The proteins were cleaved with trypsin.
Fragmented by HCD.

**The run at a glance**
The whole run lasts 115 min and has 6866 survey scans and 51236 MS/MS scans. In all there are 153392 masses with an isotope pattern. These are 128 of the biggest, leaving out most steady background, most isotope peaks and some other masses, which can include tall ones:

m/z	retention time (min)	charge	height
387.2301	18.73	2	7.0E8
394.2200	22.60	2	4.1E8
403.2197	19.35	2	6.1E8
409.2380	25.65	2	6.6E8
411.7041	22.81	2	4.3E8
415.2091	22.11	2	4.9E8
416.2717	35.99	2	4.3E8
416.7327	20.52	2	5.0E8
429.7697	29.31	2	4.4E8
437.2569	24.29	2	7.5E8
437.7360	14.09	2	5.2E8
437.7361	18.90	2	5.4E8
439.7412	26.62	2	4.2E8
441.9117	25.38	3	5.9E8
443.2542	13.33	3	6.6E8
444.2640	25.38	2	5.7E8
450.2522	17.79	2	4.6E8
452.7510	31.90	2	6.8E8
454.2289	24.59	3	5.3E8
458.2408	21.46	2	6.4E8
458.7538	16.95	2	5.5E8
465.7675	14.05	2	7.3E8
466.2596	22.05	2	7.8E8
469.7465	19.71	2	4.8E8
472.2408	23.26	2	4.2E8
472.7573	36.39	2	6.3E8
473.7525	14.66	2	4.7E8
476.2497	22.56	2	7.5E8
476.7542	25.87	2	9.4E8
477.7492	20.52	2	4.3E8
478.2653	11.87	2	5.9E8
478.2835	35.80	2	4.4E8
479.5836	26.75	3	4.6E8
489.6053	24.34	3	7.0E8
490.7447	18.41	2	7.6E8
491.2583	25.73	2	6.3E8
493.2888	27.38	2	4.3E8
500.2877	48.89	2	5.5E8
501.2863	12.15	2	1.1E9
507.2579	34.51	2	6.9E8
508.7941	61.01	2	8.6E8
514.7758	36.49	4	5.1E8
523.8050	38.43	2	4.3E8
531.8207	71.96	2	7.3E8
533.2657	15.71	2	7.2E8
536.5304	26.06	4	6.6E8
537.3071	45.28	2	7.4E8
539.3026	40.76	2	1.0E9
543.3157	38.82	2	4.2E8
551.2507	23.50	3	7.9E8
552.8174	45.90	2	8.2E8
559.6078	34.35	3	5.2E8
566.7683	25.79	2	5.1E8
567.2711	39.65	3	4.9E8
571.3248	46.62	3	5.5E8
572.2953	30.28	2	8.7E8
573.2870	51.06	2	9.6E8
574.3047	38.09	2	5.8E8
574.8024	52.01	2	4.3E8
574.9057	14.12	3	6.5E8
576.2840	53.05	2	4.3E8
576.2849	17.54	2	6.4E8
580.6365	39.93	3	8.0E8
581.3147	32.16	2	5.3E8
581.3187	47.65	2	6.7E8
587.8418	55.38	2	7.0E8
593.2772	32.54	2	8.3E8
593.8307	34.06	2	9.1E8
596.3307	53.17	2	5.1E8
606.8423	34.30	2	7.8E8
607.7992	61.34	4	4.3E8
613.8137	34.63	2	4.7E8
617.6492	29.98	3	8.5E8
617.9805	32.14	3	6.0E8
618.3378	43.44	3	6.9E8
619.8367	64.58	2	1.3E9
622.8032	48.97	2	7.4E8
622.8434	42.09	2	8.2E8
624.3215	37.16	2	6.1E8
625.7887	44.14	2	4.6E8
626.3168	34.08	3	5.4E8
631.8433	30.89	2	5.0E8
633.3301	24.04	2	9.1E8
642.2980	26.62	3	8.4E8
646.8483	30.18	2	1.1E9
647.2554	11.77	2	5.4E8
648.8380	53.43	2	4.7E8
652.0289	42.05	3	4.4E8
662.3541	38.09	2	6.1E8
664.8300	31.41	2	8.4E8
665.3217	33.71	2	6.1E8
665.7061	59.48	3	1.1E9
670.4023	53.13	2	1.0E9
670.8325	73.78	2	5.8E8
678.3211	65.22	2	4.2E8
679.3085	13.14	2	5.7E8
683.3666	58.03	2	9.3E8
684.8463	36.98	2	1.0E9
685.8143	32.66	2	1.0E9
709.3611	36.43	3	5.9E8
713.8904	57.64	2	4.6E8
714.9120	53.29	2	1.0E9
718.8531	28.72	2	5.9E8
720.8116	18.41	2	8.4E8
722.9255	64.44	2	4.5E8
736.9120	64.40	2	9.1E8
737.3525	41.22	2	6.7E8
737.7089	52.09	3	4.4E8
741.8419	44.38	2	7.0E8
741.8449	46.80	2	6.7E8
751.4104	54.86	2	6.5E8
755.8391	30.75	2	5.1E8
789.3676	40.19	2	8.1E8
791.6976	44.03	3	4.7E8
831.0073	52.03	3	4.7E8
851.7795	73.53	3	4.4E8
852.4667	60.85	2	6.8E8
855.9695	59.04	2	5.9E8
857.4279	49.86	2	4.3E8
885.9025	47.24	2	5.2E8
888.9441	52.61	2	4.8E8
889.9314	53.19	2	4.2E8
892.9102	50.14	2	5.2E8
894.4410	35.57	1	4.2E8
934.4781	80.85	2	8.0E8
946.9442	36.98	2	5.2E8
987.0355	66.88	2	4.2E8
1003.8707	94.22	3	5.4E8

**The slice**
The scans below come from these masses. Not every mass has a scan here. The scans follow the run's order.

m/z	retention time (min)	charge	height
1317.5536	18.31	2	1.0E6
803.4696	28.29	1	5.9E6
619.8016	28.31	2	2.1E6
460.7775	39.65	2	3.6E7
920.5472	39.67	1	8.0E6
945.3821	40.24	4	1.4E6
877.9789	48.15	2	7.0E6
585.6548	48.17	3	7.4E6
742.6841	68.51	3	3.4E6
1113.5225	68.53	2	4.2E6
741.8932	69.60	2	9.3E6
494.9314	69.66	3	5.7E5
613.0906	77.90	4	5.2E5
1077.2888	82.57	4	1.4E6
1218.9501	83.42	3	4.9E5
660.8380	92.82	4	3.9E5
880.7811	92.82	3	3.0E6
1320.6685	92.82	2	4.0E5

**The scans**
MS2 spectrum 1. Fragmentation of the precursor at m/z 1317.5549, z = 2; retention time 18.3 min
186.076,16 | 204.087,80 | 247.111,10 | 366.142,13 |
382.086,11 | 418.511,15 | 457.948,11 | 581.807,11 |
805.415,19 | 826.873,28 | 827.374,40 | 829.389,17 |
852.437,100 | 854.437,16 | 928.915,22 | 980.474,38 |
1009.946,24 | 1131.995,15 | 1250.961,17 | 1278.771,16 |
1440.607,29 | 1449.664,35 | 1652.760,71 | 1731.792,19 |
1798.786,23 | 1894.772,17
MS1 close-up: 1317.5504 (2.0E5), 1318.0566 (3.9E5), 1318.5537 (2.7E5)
Peaks accounted for: none
Putative IDs: none found

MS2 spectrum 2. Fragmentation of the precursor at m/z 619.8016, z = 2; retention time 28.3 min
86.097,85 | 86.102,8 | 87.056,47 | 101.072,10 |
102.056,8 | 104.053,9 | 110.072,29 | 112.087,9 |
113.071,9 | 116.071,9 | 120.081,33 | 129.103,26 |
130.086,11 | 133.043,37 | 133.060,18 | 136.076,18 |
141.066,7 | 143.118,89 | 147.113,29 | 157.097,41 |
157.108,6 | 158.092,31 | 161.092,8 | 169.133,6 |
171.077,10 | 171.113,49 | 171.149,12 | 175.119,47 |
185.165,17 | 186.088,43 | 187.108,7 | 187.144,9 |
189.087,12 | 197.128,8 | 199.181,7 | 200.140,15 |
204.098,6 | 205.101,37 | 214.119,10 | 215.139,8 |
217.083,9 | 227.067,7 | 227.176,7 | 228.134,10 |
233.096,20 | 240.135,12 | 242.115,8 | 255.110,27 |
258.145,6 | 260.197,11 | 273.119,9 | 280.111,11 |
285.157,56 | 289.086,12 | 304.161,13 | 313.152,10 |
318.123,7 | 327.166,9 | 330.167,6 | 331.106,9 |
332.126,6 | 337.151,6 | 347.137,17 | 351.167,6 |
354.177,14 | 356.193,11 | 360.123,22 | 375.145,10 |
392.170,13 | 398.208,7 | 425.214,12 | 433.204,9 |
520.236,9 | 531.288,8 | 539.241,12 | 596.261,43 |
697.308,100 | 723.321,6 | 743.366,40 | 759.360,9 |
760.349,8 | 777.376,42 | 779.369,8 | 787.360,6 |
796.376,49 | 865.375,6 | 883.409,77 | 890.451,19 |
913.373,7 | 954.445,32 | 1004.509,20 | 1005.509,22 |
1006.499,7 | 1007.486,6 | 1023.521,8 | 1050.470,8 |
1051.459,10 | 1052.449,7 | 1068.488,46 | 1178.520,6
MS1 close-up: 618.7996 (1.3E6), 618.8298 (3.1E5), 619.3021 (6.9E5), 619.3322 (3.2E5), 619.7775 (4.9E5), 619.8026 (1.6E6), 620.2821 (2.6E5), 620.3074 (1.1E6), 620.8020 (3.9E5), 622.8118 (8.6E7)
Peaks accounted for:
| m/z | ion |
|---|---|
| 175.119 | y1 +R |
| 392.170 | y3 +GC[Carbamidomethyl] |
| 539.241 | y4 +F |
| 596.261 | y5 +G |
| 697.308 | y6 +T |
| 796.376 | y7 +V |
| 883.409 | y8 +S |
| 954.445 | y9 +A |
| 1068.488 | y10 +N |
| 171.113 | b2 +AV |
| 285.157 | b3 +N |
| 356.193 | b4 +A |
| 157.108 | y1-H2O |
| 158.092 | y1-NH3 |
| 318.123 | y2-NH3 |
| 375.145 | y3-NH3 |
| 433.204 | y8-H2O++ |
| 1050.470 | y10-H2O |
| 1051.459 | y10-NH3 |
| 425.214 | b5-H2O |
| 143.118 | a2 |
| 240.135 | int ASV-H2O |
| 255.110 | int NAS-H2O |
| 258.145 | int ASV |
| 273.119 | int NAS |
| 87.056 | imm(N) |
| 112.087 | imm(R-NH3) |
| 120.081 | imm(F) |
| 133.043 | imm(C(cam)) |
Putative IDs: {"AVNASVTGFGC[Carbamidomethyl]R": "99%"}

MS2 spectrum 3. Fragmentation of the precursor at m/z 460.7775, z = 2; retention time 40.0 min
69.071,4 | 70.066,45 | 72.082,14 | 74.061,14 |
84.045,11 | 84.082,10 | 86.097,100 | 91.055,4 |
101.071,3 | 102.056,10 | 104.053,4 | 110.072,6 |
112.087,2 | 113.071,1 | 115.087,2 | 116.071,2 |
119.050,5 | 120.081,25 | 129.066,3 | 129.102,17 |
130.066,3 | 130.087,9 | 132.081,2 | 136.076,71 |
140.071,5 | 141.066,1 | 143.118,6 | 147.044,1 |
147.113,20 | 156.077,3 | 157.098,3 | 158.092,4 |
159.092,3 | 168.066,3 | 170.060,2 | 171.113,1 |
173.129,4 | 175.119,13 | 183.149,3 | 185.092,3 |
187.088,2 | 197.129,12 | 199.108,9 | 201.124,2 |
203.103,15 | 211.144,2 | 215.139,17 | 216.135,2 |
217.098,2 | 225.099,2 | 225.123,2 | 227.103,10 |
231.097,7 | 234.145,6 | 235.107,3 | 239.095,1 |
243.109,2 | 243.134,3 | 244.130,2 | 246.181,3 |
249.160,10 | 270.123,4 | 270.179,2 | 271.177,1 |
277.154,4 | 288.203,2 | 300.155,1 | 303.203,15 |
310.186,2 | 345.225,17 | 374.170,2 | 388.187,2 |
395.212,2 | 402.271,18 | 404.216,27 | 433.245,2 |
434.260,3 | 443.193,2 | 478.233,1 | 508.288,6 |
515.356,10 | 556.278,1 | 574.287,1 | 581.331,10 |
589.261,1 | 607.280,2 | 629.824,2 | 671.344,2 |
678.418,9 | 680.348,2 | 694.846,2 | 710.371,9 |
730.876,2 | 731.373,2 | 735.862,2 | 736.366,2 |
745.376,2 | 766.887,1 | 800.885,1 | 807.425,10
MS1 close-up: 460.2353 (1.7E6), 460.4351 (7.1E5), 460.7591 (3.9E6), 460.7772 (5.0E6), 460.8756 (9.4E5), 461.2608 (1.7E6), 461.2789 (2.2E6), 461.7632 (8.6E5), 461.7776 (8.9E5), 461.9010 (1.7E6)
Peaks accounted for:
| m/z | ion |
|---|---|
| 147.113 | y1 +K |
| 246.181 | y2 +V |
| 303.203 | y3 +G |
| 402.271 | y4 +V |
| 515.356 | y5 +I |
| 678.418 | y6 +Y |
| 243.134 | b2 +EL |
| 129.102 | y1-H2O |
| 130.087 | y1-NH3 |
| 225.123 | b2-H2O |
| 388.187 | b3-H2O |
| 102.056 | a1 |
| 215.139 | a2 |
| 157.098 | int VG |
| 249.160 | int LY-CO |
| 270.179 | int IVG |
| 277.154 | int LY |
| 433.245 | int YIVG |
| 72.082 | imm(V) |
| 84.045 | imm(E-H2O) |
| 84.082 | imm(K-NH3) |
| 86.097 | imm(L/I) |
| 136.076 | imm(Y) |
Putative IDs: {"ELYIVGVK": "99%"}

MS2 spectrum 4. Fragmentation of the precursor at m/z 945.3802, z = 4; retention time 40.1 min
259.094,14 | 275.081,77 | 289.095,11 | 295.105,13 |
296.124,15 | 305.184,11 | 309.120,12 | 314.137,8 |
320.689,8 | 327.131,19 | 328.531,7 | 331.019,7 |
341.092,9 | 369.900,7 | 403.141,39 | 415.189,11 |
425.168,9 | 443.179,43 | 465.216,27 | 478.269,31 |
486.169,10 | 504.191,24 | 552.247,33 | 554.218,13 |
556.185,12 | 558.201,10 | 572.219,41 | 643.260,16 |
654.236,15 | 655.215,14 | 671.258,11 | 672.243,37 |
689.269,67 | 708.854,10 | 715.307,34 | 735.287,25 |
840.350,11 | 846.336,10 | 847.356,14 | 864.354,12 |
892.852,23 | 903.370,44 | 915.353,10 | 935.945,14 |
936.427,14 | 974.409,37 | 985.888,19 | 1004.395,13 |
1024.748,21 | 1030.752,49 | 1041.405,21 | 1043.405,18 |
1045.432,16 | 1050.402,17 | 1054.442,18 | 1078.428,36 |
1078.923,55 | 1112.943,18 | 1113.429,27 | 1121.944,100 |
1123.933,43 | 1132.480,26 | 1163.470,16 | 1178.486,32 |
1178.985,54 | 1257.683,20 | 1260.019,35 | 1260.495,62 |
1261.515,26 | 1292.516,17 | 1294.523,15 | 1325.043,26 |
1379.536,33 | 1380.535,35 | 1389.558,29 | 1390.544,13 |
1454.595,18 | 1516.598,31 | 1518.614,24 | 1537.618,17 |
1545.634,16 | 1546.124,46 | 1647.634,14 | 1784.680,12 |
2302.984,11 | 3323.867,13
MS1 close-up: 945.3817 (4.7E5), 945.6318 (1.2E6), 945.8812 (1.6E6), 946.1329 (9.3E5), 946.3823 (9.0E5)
Peaks accounted for:
| m/z | ion |
|---|---|
| 305.184 | y3 +GTK |
| 465.216 | y4 +C[Carbamidomethyl] |
| 552.247 | y5 +S |
| 715.307 | y6 +Y |
| 846.336 | y7 +M |
| 903.370 | y8 +G |
| 974.409 | y9 +A |
| 1045.432 | y10 +A |
| 1132.480 | y11 +S |
| 1292.516 | y12 +C[Carbamidomethyl] |
| 1379.536 | y13 +S |
| 1516.598 | y14 +H |
| 1647.634 | y15 +M |
| 1784.680 | y16 +H |
| 892.852 | y16++ |
| 985.888 | y18++ +AD |
| 1078.428 | y20++ +GQ |
| 1121.944 | y21++ +S |
| 1178.486 | y22++ +L |
| 1260.019 | y23++ +Y |
| 840.350 | y23+++ |
| 1545.634 | y28++ |
| 1030.752 | y28+++ |
| 1054.442 | y29+++ +A |
| 275.081 | b2 +NC[Carbamidomethyl] |
| 403.141 | b3 +Q |
| 504.191 | b4 +T |
| 689.269 | b6 +NA |
| 1260.495 | b11 |
| 443.179 | y8-H2O++ |
| 1041.405 | y19-NH3++ |
| 1112.943 | y21-H2O++ |
| 1380.535 | y25-NH3++ |
| 486.169 | b4-H2O |
| 671.258 | b6-H2O |
| 672.243 | b6-NH3 |
| 1113.429 | b10-H2O |
| 1518.614 | b13-H2O |
| 259.094 | int EE |
| 289.095 | int C[Carbamidomethyl]Q |
| 296.124 | int PSE-H2O |
| 314.137 | int PSE |
| 572.219 | int PSEEE |
| 735.287 | int PSEEEY |
| 1078.923 | y20++ M+1 |
| 1178.985 | y22++ M+1 |
| 1546.124 | y28++ M+1 |
Putative IDs: {"NC[Carbamidomethyl]QTNAPSEEEYLSGQADHMHSC[Carbamidomethyl]SAAGMYSC[Carbamidomethyl]GTK": "99%"}

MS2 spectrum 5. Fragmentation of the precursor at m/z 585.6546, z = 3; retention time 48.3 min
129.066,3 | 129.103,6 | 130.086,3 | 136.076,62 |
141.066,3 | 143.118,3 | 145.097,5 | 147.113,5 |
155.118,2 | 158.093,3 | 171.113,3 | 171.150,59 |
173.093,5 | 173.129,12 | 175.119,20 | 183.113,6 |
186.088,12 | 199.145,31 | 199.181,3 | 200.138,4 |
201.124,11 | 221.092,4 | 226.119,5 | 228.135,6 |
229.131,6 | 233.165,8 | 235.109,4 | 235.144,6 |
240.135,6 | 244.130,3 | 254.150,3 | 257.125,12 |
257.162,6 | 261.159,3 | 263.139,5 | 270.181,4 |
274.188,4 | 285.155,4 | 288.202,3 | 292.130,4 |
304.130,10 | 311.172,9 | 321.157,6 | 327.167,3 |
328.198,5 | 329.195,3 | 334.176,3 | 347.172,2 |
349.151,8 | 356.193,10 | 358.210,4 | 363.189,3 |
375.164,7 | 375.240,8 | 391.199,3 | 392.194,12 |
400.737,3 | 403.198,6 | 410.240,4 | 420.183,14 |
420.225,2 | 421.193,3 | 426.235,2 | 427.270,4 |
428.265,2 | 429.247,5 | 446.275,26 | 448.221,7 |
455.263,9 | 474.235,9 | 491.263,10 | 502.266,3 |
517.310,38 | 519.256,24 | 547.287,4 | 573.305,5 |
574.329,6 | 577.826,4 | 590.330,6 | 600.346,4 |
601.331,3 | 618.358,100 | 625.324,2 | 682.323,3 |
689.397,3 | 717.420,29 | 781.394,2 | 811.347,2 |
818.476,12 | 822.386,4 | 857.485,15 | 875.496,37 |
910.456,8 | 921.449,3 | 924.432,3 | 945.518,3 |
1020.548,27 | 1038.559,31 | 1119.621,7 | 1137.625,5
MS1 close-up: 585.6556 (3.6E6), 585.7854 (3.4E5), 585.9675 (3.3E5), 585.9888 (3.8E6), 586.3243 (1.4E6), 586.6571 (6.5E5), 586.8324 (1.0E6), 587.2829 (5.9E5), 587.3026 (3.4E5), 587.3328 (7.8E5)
Peaks accounted for:
| m/z | ion |
|---|---|
| 175.119 | y1 +R |
| 274.188 | y2 +V |
| 446.275 | y4 +AT |
| 517.310 | y5 +A |
| 618.358 | y6 +T |
| 818.476 | y8 +TV |
| 875.496 | y9 +G |
| 1038.559 | y10 +Y |
| 1137.625 | y11 +V |
| 199.145 | b2 +VV |
| 270.181 | b3 +A |
| 455.263 | b6 +GGA |
| 158.093 | y1-NH3 |
| 257.162 | y2-NH3 |
| 358.210 | y3-NH3 |
| 428.265 | y4-H2O |
| 429.247 | y4-NH3 |
| 600.346 | y6-H2O |
| 601.331 | y6-NH3 |
| 400.737 | y8-H2O++ |
| 857.485 | y9-H2O |
| 1020.548 | y10-H2O |
| 1119.621 | y11-H2O |
| 171.150 | a2 |
| 427.270 | a6 |
| 129.066 | int AG |
| 143.118 | int VA-CO |
| 145.097 | int TA-CO |
| 171.113 | int VA |
| 173.093 | int TA |
| 173.129 | int TV-CO |
| 183.113 | int TV-H2O |
| 186.088 | int AGG |
| 201.124 | int TV |
| 221.092 | int YG |
| 226.119 | int TAA-H2O |
| 228.135 | int VAG |
| 235.109 | int AY |
| 235.144 | int YV-CO |
| 244.130 | int TAA |
| 257.125 | int AGGA |
| 263.139 | int YV |
| 285.155 | int VAGG |
| 292.130 | int GAY |
| 334.176 | int AYV |
| 349.151 | int GGAY |
| 391.199 | int GAYV |
| 136.076 | imm(Y) |
Putative IDs: {"VVAGGAYVYGTVTAATVR": "99%"}

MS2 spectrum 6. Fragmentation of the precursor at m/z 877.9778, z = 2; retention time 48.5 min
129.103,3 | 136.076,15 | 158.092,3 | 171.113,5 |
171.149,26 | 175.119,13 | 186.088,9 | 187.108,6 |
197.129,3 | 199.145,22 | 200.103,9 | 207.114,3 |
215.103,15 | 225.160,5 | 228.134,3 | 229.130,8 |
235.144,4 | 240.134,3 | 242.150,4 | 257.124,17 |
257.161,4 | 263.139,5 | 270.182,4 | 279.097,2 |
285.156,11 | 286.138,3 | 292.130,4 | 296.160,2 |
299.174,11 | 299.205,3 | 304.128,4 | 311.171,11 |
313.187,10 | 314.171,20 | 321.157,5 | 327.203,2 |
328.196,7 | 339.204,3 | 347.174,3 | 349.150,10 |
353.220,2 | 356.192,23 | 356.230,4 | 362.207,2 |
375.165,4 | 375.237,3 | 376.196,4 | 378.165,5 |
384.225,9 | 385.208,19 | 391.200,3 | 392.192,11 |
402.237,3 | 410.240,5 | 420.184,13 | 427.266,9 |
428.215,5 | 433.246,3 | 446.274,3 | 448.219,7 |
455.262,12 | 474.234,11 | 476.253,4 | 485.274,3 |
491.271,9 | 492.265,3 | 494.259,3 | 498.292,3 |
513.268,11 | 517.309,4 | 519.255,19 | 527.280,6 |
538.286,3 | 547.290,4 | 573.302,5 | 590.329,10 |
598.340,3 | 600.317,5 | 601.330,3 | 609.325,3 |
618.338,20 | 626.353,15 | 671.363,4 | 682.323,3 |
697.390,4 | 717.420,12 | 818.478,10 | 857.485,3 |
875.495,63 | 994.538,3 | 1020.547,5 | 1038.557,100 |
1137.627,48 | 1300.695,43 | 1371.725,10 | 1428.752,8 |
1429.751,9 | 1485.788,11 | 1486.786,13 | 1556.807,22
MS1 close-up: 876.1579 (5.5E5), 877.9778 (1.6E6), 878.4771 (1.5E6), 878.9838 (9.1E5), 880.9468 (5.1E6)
The same neutral mass as scan 5, at another charge and at about the same time. Recurring here: that scan's b6, y1, y4, y5, y8, y9, y10 and y11.
Peaks accounted for:
| m/z | ion |
|---|---|
| 175.119 | y1 +R |
| 375.237 | y3 +TV |
| 446.274 | y4 +A |
| 517.309 | y5 +A |
| 717.420 | y7 +VT |
| 818.478 | y8 +T |
| 875.495 | y9 +G |
| 1038.557 | y10 +Y |
| 1137.627 | y11 +V |
| 1300.695 | y12 +Y |
| 1371.725 | y13 +A |
| 1428.752 | y14 +G |
| 1485.788 | y15 +G |
| 1556.807 | y16 +A |
| 199.145 | b2 +VV |
| 270.182 | b3 +A |
| 327.203 | b4 +G |
| 384.225 | b5 +G |
| 455.262 | b6 +A |
| 158.092 | y1-NH3 |
| 257.161 | y2-NH3 |
| 601.330 | y6-NH3 |
| 857.485 | y9-H2O |
| 1020.547 | y10-H2O |
| 600.317 | b7-H2O |
| 171.149 | a2 |
| 356.230 | a5 |
| 427.266 | a6 |
| 171.113 | int VA |
| 186.088 | int AGG |
| 228.134 | int VAG |
| 235.144 | int YV-CO |
| 257.124 | int AGGA |
| 263.139 | int YV |
| 285.156 | int VAGG |
| 292.130 | int GAY |
| 349.150 | int GGAY |
| 391.200 | int GAYV |
| 136.076 | imm(Y) |
| 1429.751 | y14 M+1 |
| 1486.786 | y15 M+1 |
Putative IDs: {"VVAGGAYVYGTVTAATVR": "99%"}

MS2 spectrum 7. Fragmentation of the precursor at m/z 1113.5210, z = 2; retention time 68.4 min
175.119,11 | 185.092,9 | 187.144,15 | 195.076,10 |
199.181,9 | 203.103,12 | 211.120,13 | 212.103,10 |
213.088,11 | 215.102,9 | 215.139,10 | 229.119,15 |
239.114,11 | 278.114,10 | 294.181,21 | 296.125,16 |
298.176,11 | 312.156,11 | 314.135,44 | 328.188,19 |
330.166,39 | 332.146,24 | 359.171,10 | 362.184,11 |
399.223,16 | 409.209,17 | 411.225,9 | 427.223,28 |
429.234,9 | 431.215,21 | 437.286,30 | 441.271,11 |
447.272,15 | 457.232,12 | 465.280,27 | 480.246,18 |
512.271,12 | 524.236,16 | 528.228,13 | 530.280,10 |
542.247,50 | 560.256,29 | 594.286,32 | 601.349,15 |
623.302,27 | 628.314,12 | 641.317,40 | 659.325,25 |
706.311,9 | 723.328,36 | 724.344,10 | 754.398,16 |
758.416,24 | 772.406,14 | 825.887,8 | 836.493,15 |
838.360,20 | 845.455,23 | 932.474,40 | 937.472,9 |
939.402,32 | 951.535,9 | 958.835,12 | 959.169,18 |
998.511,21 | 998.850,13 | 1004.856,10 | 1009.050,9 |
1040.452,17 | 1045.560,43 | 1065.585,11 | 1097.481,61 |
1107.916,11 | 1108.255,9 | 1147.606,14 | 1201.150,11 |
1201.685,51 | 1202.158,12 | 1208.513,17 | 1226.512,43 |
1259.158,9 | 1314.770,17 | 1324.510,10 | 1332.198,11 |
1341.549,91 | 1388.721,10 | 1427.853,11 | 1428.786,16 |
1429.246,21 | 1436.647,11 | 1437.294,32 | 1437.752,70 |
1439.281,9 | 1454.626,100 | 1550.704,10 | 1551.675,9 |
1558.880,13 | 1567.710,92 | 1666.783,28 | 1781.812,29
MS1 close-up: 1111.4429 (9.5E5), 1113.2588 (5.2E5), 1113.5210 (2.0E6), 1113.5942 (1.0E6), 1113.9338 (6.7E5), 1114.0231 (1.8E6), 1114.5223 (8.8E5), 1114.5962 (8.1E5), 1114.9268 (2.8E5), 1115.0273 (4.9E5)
Peaks accounted for:
| m/z | ion |
|---|---|
| 294.181 | y2 +FK |
| 480.246 | y4 +GE |
| 594.286 | y5 +N |
| 723.328 | y6 +E |
| 838.360 | y7 +D |
| 939.402 | y8 +T |
| 1040.452 | y9 +T |
| 1097.481 | y10 +G |
| 1226.512 | y11 +E |
| 1341.549 | y12 +D |
| 1454.626 | y13 +L |
| 1567.710 | y14 +L |
| 1666.783 | y15 +V |
| 1781.812 | y16 +D |
| 332.146 | b3 +ETT |
| 560.256 | b5 +LD |
| 659.325 | b6 +V |
| 772.406 | b7 +L |
| 706.311 | y6-NH3 |
| 1208.513 | y11-H2O |
| 1324.510 | y12-NH3 |
| 1550.704 | y14-NH3 |
| 213.088 | b2-H2O |
| 314.135 | b3-H2O |
| 427.223 | b4-H2O |
| 542.247 | b5-H2O |
| 641.317 | b6-H2O |
| 754.398 | b7-H2O |
| 203.103 | a2 |
| 187.144 | int TL-CO |
| 215.102 | int DV |
| 215.139 | int TL |
| 229.119 | int LD |
| 312.156 | int TLD-H2O |
| 328.188 | int LDV |
| 330.166 | int TLD |
| 429.234 | int TLDV |
| 431.215 | int TTLD |
| 441.271 | int LDVL |
Putative IDs: {"ETTLDVLLDEGTTDENGEFK": "99%"}

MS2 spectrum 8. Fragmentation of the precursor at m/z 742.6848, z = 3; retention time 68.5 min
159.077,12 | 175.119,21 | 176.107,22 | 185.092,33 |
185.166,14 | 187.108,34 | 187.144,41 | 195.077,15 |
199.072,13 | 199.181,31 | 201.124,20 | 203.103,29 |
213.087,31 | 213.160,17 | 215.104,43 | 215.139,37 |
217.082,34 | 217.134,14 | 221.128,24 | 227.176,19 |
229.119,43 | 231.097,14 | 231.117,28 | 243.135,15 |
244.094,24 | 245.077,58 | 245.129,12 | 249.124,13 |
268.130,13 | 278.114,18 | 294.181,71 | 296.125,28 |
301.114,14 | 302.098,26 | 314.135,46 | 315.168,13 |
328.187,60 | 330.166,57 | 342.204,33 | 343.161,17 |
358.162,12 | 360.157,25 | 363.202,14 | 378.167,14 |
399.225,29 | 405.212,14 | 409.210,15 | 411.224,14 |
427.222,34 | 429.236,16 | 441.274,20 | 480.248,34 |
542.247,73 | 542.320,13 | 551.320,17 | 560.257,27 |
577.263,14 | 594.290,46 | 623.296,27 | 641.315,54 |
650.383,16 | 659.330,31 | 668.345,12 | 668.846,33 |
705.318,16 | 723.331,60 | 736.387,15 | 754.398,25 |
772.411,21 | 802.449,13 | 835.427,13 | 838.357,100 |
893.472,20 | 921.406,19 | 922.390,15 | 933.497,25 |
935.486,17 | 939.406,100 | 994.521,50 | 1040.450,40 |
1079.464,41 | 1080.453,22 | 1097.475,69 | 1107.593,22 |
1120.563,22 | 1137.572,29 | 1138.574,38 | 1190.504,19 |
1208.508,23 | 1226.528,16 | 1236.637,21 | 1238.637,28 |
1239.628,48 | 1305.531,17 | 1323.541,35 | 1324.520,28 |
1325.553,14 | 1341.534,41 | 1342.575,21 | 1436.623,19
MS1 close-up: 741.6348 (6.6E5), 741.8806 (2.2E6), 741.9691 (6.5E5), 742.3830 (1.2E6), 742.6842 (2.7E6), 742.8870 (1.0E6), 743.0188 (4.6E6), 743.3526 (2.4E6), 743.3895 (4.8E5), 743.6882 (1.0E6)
Same neutral mass as scan 7, in a different charge state and at about the same time. The peaks in common include scan 7's y5, y6, y7, y8, y9, y10, y11 and y12.
Peaks accounted for:
| m/z | ion |
|---|---|
| 294.181 | y2 +FK |
| 480.248 | y4 +GE |
| 594.290 | y5 +N |
| 723.331 | y6 +E |
| 838.357 | y7 +D |
| 939.406 | y8 +T |
| 1040.450 | y9 +T |
| 1097.475 | y10 +G |
| 1226.528 | y11 +E |
| 1341.534 | y12 +D |
| 231.097 | b2 +ET |
| 560.257 | b5 +TLD |
| 659.330 | b6 +V |
| 772.411 | b7 +L |
| 405.212 | y3-H2O |
| 577.263 | y5-NH3 |
| 705.318 | y6-H2O |
| 921.406 | y8-H2O |
| 922.390 | y8-NH3 |
| 1079.464 | y10-H2O |
| 1080.453 | y10-NH3 |
| 1208.508 | y11-H2O |
| 1323.541 | y12-H2O |
| 1324.520 | y12-NH3 |
| 1436.623 | y13-H2O |
| 213.087 | b2-H2O |
| 314.135 | b3-H2O |
| 427.222 | b4-H2O |
| 542.247 | b5-H2O |
| 641.315 | b6-H2O |
| 754.398 | b7-H2O |
| 203.103 | a2 |
| 159.077 | int GT |
| 185.166 | int VL-CO |
| 187.108 | int DV-CO |
| 187.144 | int TL-CO |
| 199.072 | int TD-H2O |
| 199.181 | int LL-CO |
| 201.124 | int LD-CO |
| 213.160 | int VL |
| 215.104 | int DV |
| 215.139 | int TL |
| 217.082 | int TD |
| 227.176 | int LL |
| 229.119 | int LD |
| 244.094 | int EN |
| 245.077 | int DE |
| 301.114 | int ENG |
| 302.098 | int DEG |
| 328.187 | int LDV |
| 330.166 | int TLD |
| 342.204 | int LLD |
| 358.162 | int LDE |
| 429.236 | int TLDV |
| 441.274 | int LDVL |
Putative IDs: {"ETTLDVLLDEGTTDENGEFK": "99%"}

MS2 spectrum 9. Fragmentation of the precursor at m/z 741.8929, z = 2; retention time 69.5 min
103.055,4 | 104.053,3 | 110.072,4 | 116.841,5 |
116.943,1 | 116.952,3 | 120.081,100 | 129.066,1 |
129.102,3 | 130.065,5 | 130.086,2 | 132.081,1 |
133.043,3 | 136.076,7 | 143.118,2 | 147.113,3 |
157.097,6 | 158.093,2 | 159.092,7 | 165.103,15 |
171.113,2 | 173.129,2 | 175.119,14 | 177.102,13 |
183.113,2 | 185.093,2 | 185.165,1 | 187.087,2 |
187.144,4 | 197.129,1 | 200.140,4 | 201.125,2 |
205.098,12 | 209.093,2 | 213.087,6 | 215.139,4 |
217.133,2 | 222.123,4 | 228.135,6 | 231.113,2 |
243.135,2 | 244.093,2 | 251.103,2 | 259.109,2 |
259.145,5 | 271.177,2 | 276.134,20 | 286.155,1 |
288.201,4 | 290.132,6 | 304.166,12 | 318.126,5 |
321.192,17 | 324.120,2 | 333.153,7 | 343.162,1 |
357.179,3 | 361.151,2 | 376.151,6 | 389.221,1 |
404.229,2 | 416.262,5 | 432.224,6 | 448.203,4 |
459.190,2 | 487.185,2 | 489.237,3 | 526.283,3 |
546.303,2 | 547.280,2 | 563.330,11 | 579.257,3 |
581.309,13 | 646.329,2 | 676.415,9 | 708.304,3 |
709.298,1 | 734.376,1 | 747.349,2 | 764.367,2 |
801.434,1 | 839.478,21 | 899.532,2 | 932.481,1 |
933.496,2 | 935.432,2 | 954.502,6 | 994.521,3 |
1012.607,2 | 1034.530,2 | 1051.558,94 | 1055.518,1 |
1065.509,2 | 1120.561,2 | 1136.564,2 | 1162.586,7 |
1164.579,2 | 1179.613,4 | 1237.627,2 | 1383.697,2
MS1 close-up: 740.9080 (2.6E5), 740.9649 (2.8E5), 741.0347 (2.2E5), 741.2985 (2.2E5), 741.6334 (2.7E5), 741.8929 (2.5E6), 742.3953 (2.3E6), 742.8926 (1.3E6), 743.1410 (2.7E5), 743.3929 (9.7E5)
Peaks accounted for:
| m/z | ion |
|---|---|
| 175.119 | y1 +R |
| 288.201 | y2 +L |
| 416.262 | y3 +Q |
| 563.330 | y4 +F |
| 676.415 | y5 +L |
| 839.478 | y6 +Y |
| 954.502 | y7 +D |
| 1051.558 | y8 +P |
| 526.283 | y8++ |
| 1179.613 | y9 +Q |
| 1383.697 | y11 +GF |
| 157.097 | b2 +VG |
| 304.166 | b3 +F |
| 432.224 | b4 +Q |
| 158.093 | y1-NH3 |
| 271.177 | y2-NH3 |
| 546.303 | y4-NH3 |
| 1034.530 | y8-NH3 |
| 1162.586 | y9-NH3 |
| 581.309 | y9-H2O++ |
| 286.155 | b3-H2O |
| 129.102 | a2 |
| 404.229 | a4 |
| 177.102 | int GF-CO |
| 185.093 | int PD-CO |
| 205.098 | int GF |
| 213.087 | int PD |
| 276.134 | int FQ |
| 376.151 | int PDY |
| 389.221 | int LFQ |
| 489.237 | int PDYL |
| 764.367 | int PDYLFQ |
| 120.081 | imm(F) |
| 136.076 | imm(Y) |
Putative IDs: {"VGFQPDYLFQLR": "99%"}

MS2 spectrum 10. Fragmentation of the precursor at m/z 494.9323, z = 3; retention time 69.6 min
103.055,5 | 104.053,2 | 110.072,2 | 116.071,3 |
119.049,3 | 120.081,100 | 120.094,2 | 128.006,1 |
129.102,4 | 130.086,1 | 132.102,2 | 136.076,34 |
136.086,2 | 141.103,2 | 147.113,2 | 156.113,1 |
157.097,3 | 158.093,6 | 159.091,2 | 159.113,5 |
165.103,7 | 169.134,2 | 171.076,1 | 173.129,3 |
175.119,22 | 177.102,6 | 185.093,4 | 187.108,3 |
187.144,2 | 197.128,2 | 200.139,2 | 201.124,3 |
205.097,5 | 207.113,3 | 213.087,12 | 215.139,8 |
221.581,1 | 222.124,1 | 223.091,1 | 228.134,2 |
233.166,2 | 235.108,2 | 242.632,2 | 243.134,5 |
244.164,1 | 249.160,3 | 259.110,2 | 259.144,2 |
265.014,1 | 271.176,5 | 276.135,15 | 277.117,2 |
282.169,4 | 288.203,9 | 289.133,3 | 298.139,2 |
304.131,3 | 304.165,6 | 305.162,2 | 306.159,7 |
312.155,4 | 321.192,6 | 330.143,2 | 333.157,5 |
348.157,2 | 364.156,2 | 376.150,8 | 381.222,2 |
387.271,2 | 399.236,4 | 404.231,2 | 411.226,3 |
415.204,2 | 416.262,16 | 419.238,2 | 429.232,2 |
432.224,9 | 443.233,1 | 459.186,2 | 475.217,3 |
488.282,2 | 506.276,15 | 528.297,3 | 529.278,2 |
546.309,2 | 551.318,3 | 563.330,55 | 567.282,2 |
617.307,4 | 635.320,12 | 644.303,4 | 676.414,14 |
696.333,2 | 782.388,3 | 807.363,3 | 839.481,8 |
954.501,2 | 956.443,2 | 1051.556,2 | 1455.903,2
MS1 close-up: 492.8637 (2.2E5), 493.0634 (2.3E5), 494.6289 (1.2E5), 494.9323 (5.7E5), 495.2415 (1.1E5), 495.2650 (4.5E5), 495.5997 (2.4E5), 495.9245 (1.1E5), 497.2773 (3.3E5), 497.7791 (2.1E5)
Same neutral mass as scan 9, at another charge and at about the same time. Shared peaks include that scan's y1, y2, y3, y4, y5, y6, y7 and y8.
Peaks accounted for:
| m/z | ion |
|---|---|
| 175.119 | y1 +R |
| 288.203 | y2 +L |
| 416.262 | y3 +Q |
| 563.330 | y4 +F |
| 282.169 | y4++ |
| 676.414 | y5 +L |
| 839.481 | y6 +Y |
| 954.501 | y7 +D |
| 1051.556 | y8 +P |
| 157.097 | b2 +VG |
| 304.165 | b3 +F |
| 432.224 | b4 +Q |
| 529.278 | b5 +P |
| 644.303 | b6 +D |
| 807.363 | b7 +Y |
| 158.093 | y1-NH3 |
| 271.176 | y2-NH3 |
| 399.236 | y3-NH3 |
| 546.309 | y4-NH3 |
| 129.102 | a2 |
| 404.231 | a4 |
| 177.102 | int GF-CO |
| 185.093 | int PD-CO |
| 205.097 | int GF |
| 213.087 | int PD |
| 276.135 | int FQ |
| 333.157 | int GFQ |
| 376.150 | int PDY |
| 120.081 | imm(F) |
| 136.076 | imm(Y) |
Putative IDs: {"VGFQPDYLFQLR": "99%"}
Probably mixed in: LESVVSSFESIMR [z=3] - b2 243.134, y2 306.159, b4 429.232, y4 506.276, y5 635.320, y6 782.388

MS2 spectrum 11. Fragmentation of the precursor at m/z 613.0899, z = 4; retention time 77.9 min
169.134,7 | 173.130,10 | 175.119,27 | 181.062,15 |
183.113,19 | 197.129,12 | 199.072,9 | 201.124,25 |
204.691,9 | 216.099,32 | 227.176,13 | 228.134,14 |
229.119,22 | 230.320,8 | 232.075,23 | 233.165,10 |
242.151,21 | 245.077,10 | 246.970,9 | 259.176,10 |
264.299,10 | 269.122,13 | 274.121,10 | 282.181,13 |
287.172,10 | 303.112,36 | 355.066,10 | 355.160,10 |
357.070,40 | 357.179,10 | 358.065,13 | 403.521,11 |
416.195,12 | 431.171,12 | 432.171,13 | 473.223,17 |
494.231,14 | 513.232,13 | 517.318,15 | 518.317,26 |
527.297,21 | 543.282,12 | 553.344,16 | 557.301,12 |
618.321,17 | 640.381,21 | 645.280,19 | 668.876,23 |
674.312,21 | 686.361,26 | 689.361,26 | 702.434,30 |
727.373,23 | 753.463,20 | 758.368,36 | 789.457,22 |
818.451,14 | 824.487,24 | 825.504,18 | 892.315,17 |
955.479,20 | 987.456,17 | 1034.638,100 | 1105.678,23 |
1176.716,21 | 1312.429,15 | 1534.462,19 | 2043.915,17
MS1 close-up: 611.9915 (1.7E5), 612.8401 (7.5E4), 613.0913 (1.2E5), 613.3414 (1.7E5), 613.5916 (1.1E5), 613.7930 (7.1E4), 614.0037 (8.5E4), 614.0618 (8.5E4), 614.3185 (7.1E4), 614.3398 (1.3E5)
Peaks accounted for:
| m/z | ion |
|---|---|
| 527.297 | y5 |
| 640.381 | y6 +L |
| 753.463 | y7 +L |
| 1034.638 | y10 +PIA |
| 1105.678 | y11 +A |
| 553.344 | y11++ |
| 1176.716 | y12 +A |
| 668.876 | y13++ +C[Carbamidomethyl] |
| 789.457 | y16++ +GAI |
| 216.099 | b2 +SQ |
| 645.280 | b7 |
| 758.368 | b8 +L |
| 199.072 | b2-NH3 |
| 513.232 | b5-H2O |
| 287.172 | a3 |
| 228.134 | int GGL |
| 242.151 | int IGA |
| 282.181 | int API |
| 303.112 | int C[Carbamidomethyl]AA |
| 357.179 | int QVE |
| 416.195 | int AIC[Carbamidomethyl]A |
Putative IDs: {"SQVESGGLIGAIC[Carbamidomethyl]AAPIALLSHGVK with an M+1 precursor": "99%"}

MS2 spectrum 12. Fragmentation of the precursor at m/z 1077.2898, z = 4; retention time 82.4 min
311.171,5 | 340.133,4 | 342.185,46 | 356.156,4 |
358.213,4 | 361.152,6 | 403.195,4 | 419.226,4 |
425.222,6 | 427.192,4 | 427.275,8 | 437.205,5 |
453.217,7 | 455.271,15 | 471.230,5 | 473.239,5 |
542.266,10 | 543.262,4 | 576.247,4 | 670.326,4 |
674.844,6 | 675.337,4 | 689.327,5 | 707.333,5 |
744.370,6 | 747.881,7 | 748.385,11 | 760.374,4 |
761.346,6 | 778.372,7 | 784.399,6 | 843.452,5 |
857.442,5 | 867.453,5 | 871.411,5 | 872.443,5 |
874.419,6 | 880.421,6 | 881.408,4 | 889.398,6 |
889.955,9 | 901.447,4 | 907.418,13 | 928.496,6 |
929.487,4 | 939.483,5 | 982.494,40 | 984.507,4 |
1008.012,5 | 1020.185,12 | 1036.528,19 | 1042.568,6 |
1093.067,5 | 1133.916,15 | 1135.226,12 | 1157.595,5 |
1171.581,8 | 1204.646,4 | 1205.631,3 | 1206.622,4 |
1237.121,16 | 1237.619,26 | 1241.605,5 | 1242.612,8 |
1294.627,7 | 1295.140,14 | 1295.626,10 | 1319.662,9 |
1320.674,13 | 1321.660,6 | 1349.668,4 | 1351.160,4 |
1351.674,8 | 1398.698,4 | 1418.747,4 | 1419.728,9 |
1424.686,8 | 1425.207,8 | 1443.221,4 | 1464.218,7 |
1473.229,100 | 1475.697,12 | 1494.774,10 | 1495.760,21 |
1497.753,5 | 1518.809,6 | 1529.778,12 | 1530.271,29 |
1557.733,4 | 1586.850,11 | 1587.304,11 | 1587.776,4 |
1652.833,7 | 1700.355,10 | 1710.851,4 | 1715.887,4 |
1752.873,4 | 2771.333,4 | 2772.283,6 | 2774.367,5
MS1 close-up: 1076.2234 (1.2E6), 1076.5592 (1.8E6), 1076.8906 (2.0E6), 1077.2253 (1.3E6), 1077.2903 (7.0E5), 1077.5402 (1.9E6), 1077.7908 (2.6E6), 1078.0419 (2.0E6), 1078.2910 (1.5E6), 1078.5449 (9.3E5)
Peaks accounted for:
| m/z | ion |
|---|---|
| 843.452 | y7 |
| 674.844 | y11++ |
| 889.955 | y15++ |
| 939.483 | y16++ +V |
| 1008.012 | y17++ +H |
| 1036.528 | y18++ +G |
| 1093.067 | y19++ +I |
| 1237.121 | y21++ +C[Carbamidomethyl]Q |
| 1294.627 | y22++ +D |
| 1351.160 | y23++ +L |
| 1424.686 | y24++ +F |
| 1473.229 | y25++ +P |
| 982.494 | y25+++ |
| 1529.778 | y26++ +I |
| 1020.185 | y26+++ |
| 1700.355 | y29++ +PMI |
| 1133.916 | y29+++ |
| 707.333 | b8 |
| 778.372 | b9 +A |
| 907.418 | b10 +E |
| 1464.218 | y25-H2O++ |
| 403.195 | b4-H2O |
| 689.327 | b8-H2O |
| 760.374 | b9-H2O |
| 889.398 | b10-H2O |
| 1587.776 | b16-H2O |
| 342.185 | int PMI |
| 358.213 | int IPF |
| 455.271 | int PMII |
| 471.230 | int EPMI |
| 473.239 | int PFLD |
| 1237.619 | y21++ M+1 |
| 1295.140 | y22++ M+1 |
| 1530.271 | y26++ M+1 |
Putative IDs: {"LGYSASGAAEPMIIPFLDC[Carbamidomethyl]QIGHVTLSEGYERPELTLDR": "90%"}

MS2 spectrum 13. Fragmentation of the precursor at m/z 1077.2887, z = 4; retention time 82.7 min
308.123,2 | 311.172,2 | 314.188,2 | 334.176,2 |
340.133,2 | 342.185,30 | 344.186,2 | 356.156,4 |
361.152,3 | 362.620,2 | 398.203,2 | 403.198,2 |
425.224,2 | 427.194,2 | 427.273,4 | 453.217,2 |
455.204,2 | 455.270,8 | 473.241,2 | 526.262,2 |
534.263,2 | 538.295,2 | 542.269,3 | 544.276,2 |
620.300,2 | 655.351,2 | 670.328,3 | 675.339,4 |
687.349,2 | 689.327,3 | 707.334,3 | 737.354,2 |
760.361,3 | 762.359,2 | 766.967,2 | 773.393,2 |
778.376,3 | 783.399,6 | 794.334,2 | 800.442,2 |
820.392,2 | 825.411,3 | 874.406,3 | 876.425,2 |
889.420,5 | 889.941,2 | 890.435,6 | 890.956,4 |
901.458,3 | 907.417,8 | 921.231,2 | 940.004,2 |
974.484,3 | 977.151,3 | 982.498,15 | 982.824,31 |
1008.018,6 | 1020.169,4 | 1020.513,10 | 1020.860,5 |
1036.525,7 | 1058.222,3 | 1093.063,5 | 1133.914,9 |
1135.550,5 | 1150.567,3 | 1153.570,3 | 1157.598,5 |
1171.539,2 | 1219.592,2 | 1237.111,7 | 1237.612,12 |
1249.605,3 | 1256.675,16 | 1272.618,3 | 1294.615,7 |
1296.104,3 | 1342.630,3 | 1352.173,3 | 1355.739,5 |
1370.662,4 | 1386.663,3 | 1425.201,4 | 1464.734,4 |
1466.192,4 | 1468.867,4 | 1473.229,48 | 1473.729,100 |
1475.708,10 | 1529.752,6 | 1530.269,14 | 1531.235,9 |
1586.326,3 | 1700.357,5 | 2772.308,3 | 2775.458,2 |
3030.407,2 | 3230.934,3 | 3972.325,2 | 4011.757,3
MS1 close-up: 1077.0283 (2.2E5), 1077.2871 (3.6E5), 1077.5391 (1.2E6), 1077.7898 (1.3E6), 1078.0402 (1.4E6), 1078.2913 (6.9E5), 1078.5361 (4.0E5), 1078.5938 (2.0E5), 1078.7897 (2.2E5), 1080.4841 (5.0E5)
Same precursor as scan 12 and at about the same time. The peaks in common include that scan's y21++, y22++, y25++, y25+++, y26++, y26+++, y29++ and y29+++.
Peaks accounted for:
| m/z | ion |
|---|---|
| 889.941 | y15++ |
| 1008.018 | y17++ +HV |
| 1036.525 | y18++ +G |
| 1093.063 | y19++ +I |
| 1237.111 | y21++ +C[Carbamidomethyl]Q |
| 1294.615 | y22++ +D |
| 1473.229 | y25++ +PFL |
| 982.498 | y25+++ |
| 1529.752 | y26++ +I |
| 1020.169 | y26+++ |
| 1586.326 | y27++ +I |
| 1700.357 | y29++ +PM |
| 1133.914 | y29+++ |
| 334.176 | b3 +LGY |
| 707.334 | b8 |
| 778.376 | b9 +A |
| 907.417 | b10 +E |
| 1342.630 | y23-NH3++ |
| 1464.734 | y25-NH3++ |
| 403.198 | b4-H2O |
| 689.327 | b8-H2O |
| 760.361 | b9-H2O |
| 889.420 | b10-H2O |
| 308.123 | int GYS |
| 342.185 | int PMI |
| 455.270 | int PMII |
| 473.241 | int PFLD |
| 982.824 | y25+++ M+1 |
| 1237.612 | y21++ M+1 |
| 1473.729 | y25++ M+1 |
Putative IDs: {"LGYSASGAAEPMIIPFLDC[Carbamidomethyl]QIGHVTLSEGYERPELTLDR": "90%"}

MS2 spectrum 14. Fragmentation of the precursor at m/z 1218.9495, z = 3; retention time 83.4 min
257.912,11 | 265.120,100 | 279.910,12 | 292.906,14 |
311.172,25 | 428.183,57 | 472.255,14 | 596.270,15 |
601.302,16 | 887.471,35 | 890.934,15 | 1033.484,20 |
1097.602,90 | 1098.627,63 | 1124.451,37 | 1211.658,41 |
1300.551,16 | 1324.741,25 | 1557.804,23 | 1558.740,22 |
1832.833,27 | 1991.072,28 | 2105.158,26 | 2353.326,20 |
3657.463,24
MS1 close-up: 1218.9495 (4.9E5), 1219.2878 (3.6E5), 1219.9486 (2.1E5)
Peaks accounted for:
| m/z | ion |
|---|---|
| 887.471 | y9 |
| 1097.602 | y11 +PI |
| 1211.658 | y12 +N |
| 1324.741 | y13 +L |
| 2105.158 | y20 |
| 265.120 | b2 +TY |
| 428.183 | b3 +Y |
| 311.172 | int PVN |
Putative IDs: {"TYYLPYNNDYEIDPVNLEILNPIGSGHFGVVK with an M+1 precursor": "45%", "something unlisted": "55%"}

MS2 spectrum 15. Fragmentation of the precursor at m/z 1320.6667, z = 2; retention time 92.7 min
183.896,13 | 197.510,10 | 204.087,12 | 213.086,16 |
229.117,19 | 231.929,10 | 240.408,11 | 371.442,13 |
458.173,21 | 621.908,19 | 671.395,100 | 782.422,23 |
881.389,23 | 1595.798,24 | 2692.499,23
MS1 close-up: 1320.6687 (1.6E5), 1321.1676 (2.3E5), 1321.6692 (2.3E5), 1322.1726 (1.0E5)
Peaks accounted for:
| m/z | ion |
|---|---|
| 671.395 | y5 |
| 1595.798 | y13 |
| 229.117 | b2 +DL |
| 782.422 | y6-NH3 |
| 213.086 | int PD |
| 458.173 | int PDMN |
Putative IDs: {"DLVPDMNLFYAQYASIQPWIQK": "60%", "something unlisted": "40%"}

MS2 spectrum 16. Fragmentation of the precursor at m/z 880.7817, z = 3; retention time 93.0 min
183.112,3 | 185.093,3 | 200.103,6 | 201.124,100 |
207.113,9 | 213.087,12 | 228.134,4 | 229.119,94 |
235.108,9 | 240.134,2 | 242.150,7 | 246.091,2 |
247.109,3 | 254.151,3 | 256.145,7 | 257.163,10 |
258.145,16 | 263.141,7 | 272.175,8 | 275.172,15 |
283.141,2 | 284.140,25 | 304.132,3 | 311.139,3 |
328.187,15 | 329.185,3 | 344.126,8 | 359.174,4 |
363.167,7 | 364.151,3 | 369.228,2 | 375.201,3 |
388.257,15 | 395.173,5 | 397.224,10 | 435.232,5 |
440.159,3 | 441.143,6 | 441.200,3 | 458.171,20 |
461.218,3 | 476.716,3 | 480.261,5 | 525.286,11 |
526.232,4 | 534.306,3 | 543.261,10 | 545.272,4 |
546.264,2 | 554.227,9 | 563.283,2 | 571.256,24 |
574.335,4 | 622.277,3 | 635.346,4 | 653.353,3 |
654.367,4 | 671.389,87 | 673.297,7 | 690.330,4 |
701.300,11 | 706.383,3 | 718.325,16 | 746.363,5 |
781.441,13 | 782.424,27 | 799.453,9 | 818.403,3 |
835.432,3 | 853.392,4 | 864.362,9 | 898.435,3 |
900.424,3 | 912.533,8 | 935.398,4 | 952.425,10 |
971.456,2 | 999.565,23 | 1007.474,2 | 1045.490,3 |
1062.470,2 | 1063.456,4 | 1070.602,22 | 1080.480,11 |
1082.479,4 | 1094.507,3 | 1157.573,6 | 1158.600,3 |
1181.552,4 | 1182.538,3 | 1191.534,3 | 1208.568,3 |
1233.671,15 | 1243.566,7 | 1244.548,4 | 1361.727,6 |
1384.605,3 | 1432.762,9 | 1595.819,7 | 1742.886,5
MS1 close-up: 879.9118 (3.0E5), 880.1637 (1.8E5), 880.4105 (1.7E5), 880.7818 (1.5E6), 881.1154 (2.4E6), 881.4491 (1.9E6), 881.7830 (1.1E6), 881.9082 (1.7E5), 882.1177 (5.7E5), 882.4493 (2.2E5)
Peaks accounted for:
| m/z | ion |
|---|---|
| 275.172 | y2 +QK |
| 388.257 | y3 +I |
| 574.335 | y4 +W |
| 671.389 | y5 +P |
| 799.453 | y6 +Q |
| 912.533 | y7 +I |
| 999.565 | y8 +S |
| 1070.602 | y9 +A |
| 1233.671 | y10 +Y |
| 1361.727 | y11 +Q |
| 1432.762 | y12 +A |
| 1595.819 | y13 +Y |
| 1742.886 | y14 +F |
| 229.119 | b2 +DL |
| 328.187 | b3 +V |
| 898.435 | b8 |
| 1208.568 | b10 +FY |
| 257.163 | y2-H2O |
| 258.145 | y2-NH3 |
| 654.367 | y5-NH3 |
| 782.424 | y6-NH3 |
| 1191.534 | b10-NH3 |
| 201.124 | a2 |
| 185.093 | int PD-CO |
| 200.103 | int AQ |
| 207.113 | int YA-CO |
| 213.087 | int PD |
| 228.134 | int NL |
| 235.108 | int YA |
| 242.150 | int IQ |
| 246.091 | int MN |
| 256.145 | int PW-CO |
| 284.140 | int PW |
| 311.139 | int FY |
| 329.185 | int SIQ |
| 344.126 | int PDM |
| 359.174 | int MNL |
| 363.167 | int YAQ |
| 375.201 | int NLF |
| 397.224 | int PWI |
| 458.171 | int PDMN |
| 525.286 | int IQPW |
| 526.232 | int YAQY |
| 571.256 | int PDMNL |
| 718.325 | int PDMNLF |
Putative IDs: {"DLVPDMNLFYAQYASIQPWIQK": "99%"}

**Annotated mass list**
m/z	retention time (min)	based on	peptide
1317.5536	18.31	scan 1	no label
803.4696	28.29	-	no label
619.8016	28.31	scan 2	AVNASVTGFGC[Carbamidomethyl]R
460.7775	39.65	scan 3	ELYIVGVK
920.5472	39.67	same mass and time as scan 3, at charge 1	ELYIVGVK
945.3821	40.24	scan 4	NC[Carbamidomethyl]QTNAPSEEEYLSGQADHMHSC[Carbamidomethyl]SAAGMYSC[Carbamidomethyl]GTK
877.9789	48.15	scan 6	VVAGGAYVYGTVTAATVR
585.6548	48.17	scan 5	VVAGGAYVYGTVTAATVR
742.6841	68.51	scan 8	ETTLDVLLDEGTTDENGEFK
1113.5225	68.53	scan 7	ETTLDVLLDEGTTDENGEFK
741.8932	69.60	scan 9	VGFQPDYLFQLR
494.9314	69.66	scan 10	VGFQPDYLFQLR
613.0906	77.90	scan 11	SQVESGGLIGAIC[Carbamidomethyl]AAPIALLSHGVK with an M+1 precursor
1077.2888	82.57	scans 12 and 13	LGYSASGAAEPMIIPFLDC[Carbamidomethyl]QIGHVTLSEGYERPELTLDR
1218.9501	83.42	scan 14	TYYLPYNNDYEIDPVNLEILNPIGSGHFGVVK with an M+1 precursor (only a guess)
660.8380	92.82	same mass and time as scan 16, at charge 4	DLVPDMNLFYAQYASIQPWIQK
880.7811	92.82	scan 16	DLVPDMNLFYAQYASIQPWIQK
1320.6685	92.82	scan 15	DLVPDMNLFYAQYASIQPWIQK (uncertain)